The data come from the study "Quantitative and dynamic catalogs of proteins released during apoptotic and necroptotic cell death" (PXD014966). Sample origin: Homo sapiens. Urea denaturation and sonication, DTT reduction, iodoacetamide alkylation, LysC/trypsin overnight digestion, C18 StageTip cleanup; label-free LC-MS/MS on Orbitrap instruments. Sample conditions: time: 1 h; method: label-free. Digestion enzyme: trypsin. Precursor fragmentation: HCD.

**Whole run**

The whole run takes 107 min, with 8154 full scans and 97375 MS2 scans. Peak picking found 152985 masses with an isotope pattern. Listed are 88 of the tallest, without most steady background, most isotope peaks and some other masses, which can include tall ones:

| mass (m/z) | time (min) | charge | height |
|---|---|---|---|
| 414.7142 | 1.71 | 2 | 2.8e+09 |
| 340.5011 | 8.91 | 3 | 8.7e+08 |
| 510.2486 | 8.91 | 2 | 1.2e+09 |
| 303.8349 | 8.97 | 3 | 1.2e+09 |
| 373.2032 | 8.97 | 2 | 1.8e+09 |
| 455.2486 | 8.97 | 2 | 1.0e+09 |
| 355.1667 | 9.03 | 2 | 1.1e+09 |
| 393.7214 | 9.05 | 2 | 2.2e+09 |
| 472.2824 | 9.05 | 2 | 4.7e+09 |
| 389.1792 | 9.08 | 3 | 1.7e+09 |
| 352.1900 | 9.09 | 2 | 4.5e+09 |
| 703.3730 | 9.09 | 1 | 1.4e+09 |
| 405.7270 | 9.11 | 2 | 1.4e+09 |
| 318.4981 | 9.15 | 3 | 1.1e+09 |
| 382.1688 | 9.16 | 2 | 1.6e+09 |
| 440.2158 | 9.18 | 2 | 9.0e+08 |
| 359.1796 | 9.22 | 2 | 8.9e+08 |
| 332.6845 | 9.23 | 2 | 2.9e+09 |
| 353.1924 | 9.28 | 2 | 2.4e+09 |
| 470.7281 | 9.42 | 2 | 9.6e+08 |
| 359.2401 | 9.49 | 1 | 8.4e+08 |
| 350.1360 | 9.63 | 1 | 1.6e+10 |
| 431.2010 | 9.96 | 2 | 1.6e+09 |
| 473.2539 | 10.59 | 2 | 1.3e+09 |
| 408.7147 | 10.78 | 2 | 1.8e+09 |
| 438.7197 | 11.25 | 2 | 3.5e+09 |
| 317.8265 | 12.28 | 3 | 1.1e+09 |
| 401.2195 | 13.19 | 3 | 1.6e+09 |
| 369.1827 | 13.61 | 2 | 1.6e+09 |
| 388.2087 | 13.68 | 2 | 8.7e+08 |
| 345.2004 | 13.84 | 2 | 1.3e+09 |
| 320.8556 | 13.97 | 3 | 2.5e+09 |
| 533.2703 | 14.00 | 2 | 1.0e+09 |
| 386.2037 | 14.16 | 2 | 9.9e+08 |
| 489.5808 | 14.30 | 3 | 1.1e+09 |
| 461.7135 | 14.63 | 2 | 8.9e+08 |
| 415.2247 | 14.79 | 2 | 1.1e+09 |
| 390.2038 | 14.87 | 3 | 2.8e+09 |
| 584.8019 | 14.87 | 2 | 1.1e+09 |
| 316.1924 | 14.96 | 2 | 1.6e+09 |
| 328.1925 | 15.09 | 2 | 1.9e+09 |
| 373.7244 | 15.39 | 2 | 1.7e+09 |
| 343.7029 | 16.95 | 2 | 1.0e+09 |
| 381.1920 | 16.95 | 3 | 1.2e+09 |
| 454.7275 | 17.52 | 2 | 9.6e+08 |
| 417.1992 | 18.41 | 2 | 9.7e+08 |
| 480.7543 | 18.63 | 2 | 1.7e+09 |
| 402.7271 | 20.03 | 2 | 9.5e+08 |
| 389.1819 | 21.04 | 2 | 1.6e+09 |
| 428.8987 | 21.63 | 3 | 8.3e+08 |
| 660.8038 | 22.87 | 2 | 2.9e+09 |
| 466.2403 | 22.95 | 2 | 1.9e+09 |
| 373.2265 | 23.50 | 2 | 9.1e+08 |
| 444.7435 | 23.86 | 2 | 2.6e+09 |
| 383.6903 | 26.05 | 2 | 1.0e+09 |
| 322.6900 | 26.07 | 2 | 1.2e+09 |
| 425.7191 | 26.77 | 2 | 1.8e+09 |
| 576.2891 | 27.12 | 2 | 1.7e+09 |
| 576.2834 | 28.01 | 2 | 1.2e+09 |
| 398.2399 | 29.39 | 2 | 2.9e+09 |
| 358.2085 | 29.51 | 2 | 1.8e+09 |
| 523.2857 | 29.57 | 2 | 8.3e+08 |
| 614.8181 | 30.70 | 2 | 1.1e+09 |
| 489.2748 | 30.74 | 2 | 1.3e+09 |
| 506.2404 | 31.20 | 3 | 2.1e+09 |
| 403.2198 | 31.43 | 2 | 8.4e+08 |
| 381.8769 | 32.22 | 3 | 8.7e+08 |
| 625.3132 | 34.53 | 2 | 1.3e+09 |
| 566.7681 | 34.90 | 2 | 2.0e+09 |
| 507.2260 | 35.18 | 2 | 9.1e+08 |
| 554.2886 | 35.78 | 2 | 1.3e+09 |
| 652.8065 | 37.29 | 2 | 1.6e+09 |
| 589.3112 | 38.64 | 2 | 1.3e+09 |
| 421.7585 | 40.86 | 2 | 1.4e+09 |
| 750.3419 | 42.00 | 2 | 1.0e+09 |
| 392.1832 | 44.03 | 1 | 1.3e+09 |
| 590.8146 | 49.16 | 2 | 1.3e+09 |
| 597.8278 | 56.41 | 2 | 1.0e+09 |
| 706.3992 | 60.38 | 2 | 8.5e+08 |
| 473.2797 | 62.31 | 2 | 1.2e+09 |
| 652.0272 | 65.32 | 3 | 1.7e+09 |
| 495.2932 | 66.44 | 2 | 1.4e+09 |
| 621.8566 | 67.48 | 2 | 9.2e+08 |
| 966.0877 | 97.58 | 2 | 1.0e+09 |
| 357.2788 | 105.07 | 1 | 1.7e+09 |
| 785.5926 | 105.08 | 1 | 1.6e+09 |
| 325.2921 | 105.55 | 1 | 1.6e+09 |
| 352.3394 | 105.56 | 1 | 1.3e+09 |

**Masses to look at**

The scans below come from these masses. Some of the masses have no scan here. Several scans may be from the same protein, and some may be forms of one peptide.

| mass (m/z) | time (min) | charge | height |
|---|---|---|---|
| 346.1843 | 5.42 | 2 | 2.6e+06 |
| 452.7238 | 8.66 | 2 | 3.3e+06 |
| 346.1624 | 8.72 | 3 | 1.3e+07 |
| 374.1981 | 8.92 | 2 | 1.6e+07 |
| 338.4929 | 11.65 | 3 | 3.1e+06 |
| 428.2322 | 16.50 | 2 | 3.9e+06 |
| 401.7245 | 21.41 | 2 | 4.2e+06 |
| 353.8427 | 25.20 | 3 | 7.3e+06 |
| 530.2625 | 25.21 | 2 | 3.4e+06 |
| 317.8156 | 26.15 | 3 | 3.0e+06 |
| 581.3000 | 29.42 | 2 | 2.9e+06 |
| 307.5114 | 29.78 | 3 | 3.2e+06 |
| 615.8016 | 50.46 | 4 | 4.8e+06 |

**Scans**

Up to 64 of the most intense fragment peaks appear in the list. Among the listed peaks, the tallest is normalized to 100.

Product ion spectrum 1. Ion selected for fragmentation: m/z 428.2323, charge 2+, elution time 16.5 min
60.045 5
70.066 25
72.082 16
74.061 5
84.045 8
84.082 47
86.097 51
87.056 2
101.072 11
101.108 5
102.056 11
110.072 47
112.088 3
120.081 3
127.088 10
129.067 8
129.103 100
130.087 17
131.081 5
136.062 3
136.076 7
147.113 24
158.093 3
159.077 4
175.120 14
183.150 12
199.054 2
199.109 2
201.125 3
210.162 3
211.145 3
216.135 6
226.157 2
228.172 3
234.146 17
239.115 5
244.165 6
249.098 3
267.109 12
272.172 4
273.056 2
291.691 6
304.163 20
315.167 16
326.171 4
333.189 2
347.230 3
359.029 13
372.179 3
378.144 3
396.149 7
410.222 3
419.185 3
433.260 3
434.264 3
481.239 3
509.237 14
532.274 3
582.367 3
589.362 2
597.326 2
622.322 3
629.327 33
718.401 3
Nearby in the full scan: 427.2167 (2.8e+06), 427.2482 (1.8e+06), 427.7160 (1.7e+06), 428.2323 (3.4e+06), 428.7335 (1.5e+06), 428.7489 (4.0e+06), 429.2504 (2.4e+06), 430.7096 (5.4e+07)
Possible sequences: {"HEELLSK": "99%"}
Source protein: ATP-binding cassette sub-family B member 10, mitochondrial (ABCB10, Q9NRK6)
Ions assigned:
S immonium 60.045
E-18 immonium 84.045
K-17 immonium 84.082
L/I immonium 86.097
K immonium 101.108
E immonium 102.056
H immonium 110.072
y(1)-18 129.103
y(1)-17 130.087
y(1) 147.113
y(2)-18 216.135
y(2) 234.146
a(2) 239.115
b(2)-18 249.098
b(2) 267.109
y(3) 347.230
int EEL 372.179
b(3)-18 378.144
b(3) 396.149
a(4) 481.239
b(4) 509.237
y(5) 589.362
b(5) 622.322
y(6) 718.401

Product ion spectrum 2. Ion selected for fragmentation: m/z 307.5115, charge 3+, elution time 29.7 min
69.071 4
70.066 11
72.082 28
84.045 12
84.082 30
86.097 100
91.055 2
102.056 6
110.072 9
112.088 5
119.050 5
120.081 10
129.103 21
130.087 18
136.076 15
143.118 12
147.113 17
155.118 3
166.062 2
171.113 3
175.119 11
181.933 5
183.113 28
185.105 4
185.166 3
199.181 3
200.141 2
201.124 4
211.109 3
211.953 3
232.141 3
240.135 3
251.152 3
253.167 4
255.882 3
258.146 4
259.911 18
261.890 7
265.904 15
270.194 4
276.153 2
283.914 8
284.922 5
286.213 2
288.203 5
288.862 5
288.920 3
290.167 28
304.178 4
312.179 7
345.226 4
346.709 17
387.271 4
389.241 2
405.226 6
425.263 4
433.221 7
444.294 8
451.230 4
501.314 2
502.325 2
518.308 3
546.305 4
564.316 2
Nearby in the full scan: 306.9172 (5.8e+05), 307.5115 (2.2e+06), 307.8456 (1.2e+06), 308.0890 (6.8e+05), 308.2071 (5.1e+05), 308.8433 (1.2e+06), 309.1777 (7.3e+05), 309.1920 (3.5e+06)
Possible sequences: {"EVIRFEK": "95%"}
Source protein: Sorting nexin-1 (SNX1, Q13596)
Ions assigned:
V immonium 72.082
E-18 immonium 84.045
K-17 immonium 84.082
L/I immonium 86.097
a(1) 102.056
R-17 immonium 112.088
F immonium 120.081
y(1)-18 129.103
y(1)-17 130.087
y(1) 147.113
a(2) 201.124
b(2)-18 211.109
y(2)-18 258.146
int IR 270.194
y(2) 276.153
y(4)^2+ 290.167
int RF 304.178
y(5)^2+ 346.709
int RFE 433.221
int IRFE 546.305

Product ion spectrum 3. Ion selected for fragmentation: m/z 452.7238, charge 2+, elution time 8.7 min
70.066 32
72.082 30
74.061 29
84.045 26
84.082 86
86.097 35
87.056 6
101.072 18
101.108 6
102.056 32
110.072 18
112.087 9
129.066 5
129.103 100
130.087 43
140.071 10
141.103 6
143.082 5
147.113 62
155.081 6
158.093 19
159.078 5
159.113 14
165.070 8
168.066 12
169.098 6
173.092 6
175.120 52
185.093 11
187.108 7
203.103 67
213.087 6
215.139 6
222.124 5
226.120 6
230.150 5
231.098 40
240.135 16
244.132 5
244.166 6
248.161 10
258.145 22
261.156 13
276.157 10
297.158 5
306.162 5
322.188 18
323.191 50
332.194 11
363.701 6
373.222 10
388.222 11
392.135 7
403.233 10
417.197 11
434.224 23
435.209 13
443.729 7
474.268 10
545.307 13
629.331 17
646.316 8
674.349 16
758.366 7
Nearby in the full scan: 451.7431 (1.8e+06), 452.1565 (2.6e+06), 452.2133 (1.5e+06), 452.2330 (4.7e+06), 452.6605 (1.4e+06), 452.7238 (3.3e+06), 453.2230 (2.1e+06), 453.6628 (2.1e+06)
Possible sequences: {"TEEAAAANK": "99%"}
Source protein: Chromosome-associated kinesin KIF4A (KIF4A, O95239) (or a close relative)
Ions assigned:
a(1) 74.061
E-18 immonium 84.045
K-17 immonium 84.082
N immonium 87.056
K immonium 101.108
E immonium 102.056
y(1)-18 129.103
y(1)-17 130.087
y(1) 147.113
a(2) 203.103
b(2)-18 213.087
b(2) 231.098
y(2)-17 244.132
y(2) 261.156
y(3) 332.194
y(4) 403.233
y(5) 474.268
y(6) 545.307
y(7) 674.349

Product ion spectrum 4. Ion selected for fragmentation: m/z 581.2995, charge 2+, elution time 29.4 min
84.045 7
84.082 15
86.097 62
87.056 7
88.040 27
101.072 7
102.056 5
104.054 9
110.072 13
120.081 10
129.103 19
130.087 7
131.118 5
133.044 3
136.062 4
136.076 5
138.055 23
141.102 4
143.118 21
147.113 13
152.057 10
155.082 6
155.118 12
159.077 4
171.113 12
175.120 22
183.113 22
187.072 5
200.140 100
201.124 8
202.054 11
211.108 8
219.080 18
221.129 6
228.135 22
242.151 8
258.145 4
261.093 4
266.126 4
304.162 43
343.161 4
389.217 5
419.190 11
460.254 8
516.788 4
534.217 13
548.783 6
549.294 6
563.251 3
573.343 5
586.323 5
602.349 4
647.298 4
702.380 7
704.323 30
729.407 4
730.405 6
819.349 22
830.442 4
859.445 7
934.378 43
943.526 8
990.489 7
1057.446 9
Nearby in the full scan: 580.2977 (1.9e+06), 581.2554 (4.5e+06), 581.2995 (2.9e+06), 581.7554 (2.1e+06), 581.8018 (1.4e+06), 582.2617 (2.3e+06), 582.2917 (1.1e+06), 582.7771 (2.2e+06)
Possible sequences: {"AM[+15.9949]LQEIANQK": "99%"}
Source protein: Histone deacetylase complex subunit SAP130 (SAP130, Q9H0E3)
Ions assigned:
E-18 immonium 84.045
K-17 immonium 84.082
L/I immonium 86.097
N immonium 87.056
Q immonium 101.072
E immonium 102.056
M immonium 104.054
y(1)-18 129.103
y(1)-17 130.087
y(1) 147.113
b(2)-64 155.082
b(2) 219.080
y(2)-17 258.145
y(3) 389.217
y(4) 460.254
y(5) 573.343
y(6) 702.380
y(7) 830.442
y(8) 943.526
Probable co-eluting peptide: NLDDGIDDER (2+, m/z 581.25): y(1) 175.120, b(2) 228.135, y(2) 304.162, b(3) 343.161, y(3) 419.190, y(4) 534.217, y(6) 704.323, y(7) 819.349, y(8) 934.378

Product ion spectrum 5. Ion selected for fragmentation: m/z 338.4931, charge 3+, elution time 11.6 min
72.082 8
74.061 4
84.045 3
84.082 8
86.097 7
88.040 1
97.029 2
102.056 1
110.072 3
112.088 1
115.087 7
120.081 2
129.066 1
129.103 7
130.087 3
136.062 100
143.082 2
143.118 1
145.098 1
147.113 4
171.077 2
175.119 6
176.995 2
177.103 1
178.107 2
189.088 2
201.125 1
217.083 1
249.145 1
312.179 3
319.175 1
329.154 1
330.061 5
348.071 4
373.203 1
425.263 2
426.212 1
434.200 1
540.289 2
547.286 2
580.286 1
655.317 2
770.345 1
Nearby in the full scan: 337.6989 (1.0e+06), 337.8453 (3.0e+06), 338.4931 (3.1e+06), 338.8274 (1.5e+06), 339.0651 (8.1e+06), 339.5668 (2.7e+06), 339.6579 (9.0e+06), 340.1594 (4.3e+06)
Possible sequences: {"AATDDDLHR": "99%"}
Source protein: Histone deacetylase complex subunit SAP130 (SAP130, Q9H0E3)
Ions assigned:
T immonium 74.061
L/I immonium 86.097
D immonium 88.040
H immonium 110.072
R-17 immonium 112.088
a(2) 115.087
b(2) 143.082
y(1) 175.119
y(2) 312.179
y(3) 425.263
y(4) 540.289
y(5) 655.317
y(6) 770.345

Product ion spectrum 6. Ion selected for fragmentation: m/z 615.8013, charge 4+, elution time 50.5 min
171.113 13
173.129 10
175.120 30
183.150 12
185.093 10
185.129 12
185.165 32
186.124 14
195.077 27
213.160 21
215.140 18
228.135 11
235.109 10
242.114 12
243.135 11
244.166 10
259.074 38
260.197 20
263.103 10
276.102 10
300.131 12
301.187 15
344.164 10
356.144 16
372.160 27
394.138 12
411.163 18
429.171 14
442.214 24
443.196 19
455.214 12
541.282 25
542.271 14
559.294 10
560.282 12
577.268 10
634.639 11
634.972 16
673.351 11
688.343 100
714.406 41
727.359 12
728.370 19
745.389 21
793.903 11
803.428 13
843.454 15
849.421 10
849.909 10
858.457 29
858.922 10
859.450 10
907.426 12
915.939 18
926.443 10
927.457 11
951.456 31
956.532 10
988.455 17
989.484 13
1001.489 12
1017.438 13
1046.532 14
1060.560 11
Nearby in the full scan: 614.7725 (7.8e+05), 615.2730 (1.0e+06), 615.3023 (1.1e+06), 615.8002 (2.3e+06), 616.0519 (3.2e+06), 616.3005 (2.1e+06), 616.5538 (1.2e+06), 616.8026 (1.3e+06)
Possible sequences: {"QM[+15.9949]IAVADENQNHHLEPEEVLK": "90%"}
Source protein: 45 kDa calcium-binding protein (SDF4, Q9BRK5)
Ions assigned:
b(2)-17 259.074
y(2) 260.197
b(2) 276.102
int EPE 356.144
b(3)-17 372.160
b(4)-18 442.214
b(4)-17 443.196
int PEEV 455.214
b(5)-18 541.282
b(5)-17 542.271
b(5) 559.294
y(16)^3+ 634.639
y(16)^3+ isotope 634.972
y(6) 714.406
y(12)-17^2+ 728.370
y(13)^2+ 793.903
y(7) 843.454
y(14)-18^2+ 849.421
y(14)-17^2+ 849.909
y(15)-17^2+ 907.426
y(15)^2+ 915.939
y(16)^2+ 951.456
y(8) 956.532

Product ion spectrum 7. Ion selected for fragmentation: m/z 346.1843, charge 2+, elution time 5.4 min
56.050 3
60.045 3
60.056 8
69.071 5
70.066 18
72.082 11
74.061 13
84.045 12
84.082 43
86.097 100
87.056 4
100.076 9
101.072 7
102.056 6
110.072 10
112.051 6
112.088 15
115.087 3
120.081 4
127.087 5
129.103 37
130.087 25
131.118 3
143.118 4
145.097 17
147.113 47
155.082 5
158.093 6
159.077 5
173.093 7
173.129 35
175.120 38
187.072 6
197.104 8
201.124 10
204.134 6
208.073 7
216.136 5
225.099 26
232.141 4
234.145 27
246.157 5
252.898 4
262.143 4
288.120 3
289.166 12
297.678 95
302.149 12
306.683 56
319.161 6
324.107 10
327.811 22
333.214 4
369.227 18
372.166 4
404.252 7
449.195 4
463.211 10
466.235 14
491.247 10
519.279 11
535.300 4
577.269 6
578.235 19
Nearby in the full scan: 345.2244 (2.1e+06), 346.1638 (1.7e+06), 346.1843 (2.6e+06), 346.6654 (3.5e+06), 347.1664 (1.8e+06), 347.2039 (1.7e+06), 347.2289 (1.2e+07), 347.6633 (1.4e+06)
Possible sequences: {"ATDAVSK": "95%"}
Source protein: Sorting nexin-1 (SNX1, Q13596)
Ions assigned:
S immonium 60.045
V immonium 72.082
T immonium 74.061
K-17 immonium 84.082
y(1)-18 129.103
y(1)-17 130.087
a(2) 145.097
y(1) 147.113
b(2)-18 155.082
b(2) 173.093
y(2)-18 216.136
y(2) 234.145
b(3) 288.120
y(3) 333.214
y(4) 404.252
y(5) 519.279

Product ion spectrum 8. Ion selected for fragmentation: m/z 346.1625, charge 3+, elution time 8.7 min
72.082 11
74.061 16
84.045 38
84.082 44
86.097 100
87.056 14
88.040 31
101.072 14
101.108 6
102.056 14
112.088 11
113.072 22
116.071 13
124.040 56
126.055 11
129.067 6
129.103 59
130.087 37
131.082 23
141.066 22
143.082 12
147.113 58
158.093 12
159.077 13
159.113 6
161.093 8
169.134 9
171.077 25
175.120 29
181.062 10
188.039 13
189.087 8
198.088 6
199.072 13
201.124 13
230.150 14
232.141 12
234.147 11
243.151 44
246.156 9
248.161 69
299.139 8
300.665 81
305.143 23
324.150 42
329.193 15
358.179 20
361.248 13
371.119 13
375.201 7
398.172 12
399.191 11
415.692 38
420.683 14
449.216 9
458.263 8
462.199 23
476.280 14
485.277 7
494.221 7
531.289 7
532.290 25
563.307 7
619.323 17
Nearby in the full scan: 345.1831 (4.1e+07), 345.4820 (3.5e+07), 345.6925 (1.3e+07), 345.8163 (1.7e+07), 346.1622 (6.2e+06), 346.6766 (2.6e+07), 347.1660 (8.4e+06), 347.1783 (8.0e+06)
Possible sequences: {"SSGTPTMNGGK": "55%", "something unlisted": "45%"}
Source protein: Fibroblast growth factor 12 (FGF12, P61328), if the peptide is right
Ions assigned:
y(1)^2+ 74.061
K-17 immonium 84.082
N immonium 87.056
K immonium 101.108
y(1)-18 129.103
y(1)-17 130.087
y(3)^2+ 131.082
y(1) 147.113
y(4)-17 358.179
y(4) 375.201

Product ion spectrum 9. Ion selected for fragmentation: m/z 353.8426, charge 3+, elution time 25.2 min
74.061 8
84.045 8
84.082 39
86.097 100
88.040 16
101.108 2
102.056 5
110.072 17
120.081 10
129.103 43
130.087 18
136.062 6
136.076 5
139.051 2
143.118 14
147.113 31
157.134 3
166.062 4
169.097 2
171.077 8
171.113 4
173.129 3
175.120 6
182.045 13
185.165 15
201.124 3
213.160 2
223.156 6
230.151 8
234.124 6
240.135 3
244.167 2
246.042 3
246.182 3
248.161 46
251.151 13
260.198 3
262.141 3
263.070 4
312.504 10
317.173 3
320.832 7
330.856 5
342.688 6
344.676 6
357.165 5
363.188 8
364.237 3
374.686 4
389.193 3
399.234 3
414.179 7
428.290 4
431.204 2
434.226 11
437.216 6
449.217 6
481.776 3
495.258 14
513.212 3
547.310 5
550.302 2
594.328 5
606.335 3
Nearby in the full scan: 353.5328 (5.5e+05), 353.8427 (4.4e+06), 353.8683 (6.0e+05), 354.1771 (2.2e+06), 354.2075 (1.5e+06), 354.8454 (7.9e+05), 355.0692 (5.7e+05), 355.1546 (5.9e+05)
Possible sequences: {"DM[+15.9949]IHIADTK": "99%"}
Source protein: Eukaryotic translation initiation factor 3 subunit L (EIF3L, Q9Y262)
Ions assigned:
y(1)^2+ 74.061
K-17 immonium 84.082
L/I immonium 86.097
a(1) 88.040
K immonium 101.108
H immonium 110.072
y(1)-18 129.103
y(1)-17 130.087
y(1) 147.113
int IH-28 223.156
y(2)-18 230.151
y(2) 248.161
int IH 251.151
b(2) 263.070
y(6)^2+ 342.688
y(3) 363.188
int IHI 364.237
y(7)^2+ 399.234
y(4) 434.226
int HIAD 437.216
b(4)-64 449.217
b(4) 513.212
y(5) 547.310

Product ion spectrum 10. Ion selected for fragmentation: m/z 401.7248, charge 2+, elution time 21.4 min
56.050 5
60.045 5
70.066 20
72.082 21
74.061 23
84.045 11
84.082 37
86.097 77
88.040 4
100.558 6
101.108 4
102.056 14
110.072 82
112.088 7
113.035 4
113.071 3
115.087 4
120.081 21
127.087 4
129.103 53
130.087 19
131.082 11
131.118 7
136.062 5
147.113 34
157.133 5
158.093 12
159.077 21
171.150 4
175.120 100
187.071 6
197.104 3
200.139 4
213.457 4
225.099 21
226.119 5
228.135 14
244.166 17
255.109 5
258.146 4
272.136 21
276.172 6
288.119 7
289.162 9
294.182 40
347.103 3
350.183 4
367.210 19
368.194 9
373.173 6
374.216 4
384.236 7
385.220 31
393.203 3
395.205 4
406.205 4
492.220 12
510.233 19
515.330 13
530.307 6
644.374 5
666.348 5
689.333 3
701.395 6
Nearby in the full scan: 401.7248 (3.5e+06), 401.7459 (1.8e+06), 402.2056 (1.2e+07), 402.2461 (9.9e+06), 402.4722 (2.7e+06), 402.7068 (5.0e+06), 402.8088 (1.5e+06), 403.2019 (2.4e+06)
Possible sequences: {"TGELINR": "98%"}
Source protein: ATP-binding cassette sub-family B member 10, mitochondrial (ABCB10, Q9NRK6)
Ions assigned:
a(1) 74.061
E-18 immonium 84.045
L/I immonium 86.097
E immonium 102.056
R-17 immonium 112.088
a(2) 131.082
y(1)-17 158.093
b(2) 159.077
y(1) 175.120
y(2)-17 272.136
b(3) 288.119
y(2) 289.162
y(3)-18 384.236
y(3)-17 385.220
y(4) 515.330
y(5) 644.374
y(6) 701.395

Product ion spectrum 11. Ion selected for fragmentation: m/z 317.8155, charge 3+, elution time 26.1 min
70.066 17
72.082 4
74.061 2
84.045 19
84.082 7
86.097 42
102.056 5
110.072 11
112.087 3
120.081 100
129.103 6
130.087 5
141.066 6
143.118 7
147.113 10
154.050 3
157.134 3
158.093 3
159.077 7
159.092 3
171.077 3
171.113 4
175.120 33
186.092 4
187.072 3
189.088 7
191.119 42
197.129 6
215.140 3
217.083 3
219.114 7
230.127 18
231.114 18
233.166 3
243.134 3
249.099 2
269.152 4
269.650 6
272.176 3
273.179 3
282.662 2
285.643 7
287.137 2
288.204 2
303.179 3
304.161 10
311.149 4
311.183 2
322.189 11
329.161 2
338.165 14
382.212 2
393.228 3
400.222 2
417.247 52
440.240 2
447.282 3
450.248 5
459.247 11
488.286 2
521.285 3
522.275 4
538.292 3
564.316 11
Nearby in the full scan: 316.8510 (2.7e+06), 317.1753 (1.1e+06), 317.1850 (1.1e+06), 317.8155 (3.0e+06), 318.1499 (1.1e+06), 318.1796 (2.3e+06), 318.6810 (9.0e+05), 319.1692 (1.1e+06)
Possible sequences: {"EFSEHFR": "90%"}
Source protein: Endothelin-converting enzyme 1 (ECE1, P42892)
Ions assigned:
E-18 immonium 84.045
a(1) 102.056
H immonium 110.072
R-17 immonium 112.087
F immonium 120.081
y(1)-17 158.093
y(1) 175.120
y(3)^2+ 230.127
y(4)-18^2+ 285.643
y(2) 322.189
y(5)-18^2+ 329.161
y(5)^2+ 338.165
y(3) 459.247

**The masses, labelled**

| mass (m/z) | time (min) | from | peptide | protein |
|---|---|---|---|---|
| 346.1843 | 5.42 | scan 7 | ATDAVSK | SNX1 |
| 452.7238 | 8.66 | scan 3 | TEEAAAANK | KIF4A (or a close relative) |
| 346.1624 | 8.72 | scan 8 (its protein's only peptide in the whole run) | SSGTPTMNGGK (uncertain) | FGF12, if the peptide is right (rests on one peptide) |
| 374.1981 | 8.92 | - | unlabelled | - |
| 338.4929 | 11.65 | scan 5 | AATDDDLHR | SAP130 |
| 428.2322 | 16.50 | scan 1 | HEELLSK | ABCB10 |
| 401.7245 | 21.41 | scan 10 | TGELINR | ABCB10 |
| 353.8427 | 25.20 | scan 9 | DM[+15.9949]IHIADTK | EIF3L |
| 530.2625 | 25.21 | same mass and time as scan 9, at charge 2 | DM[+15.9949]IHIADTK | EIF3L |
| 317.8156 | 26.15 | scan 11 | EFSEHFR | ECE1 |
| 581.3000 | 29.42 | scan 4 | AM[+15.9949]LQEIANQK | SAP130 |
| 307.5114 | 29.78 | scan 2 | EVIRFEK | SNX1 |
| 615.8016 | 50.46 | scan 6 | QM[+15.9949]IAVADENQNHHLEPEEVLK | SDF4 |

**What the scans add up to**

- Scans 1 and 10: 2 peptides of ATP-binding cassette sub-family B member 10, mitochondrial (ABCB10, Q9NRK6). These scans cover residues 268-274 and 715-721 of its 738 residues.
- Scans 2 and 7: 2 peptides of Sorting nexin-1 (SNX1, Q13596). These scans cover residues 291-297 and 477-483 of its 522 residues.
- Scans 4 and 5: 2 peptides of Histone deacetylase complex subunit SAP130 (SAP130, Q9H0E3). These scans cover residues 928-937 and 982-990 of its 1048 residues.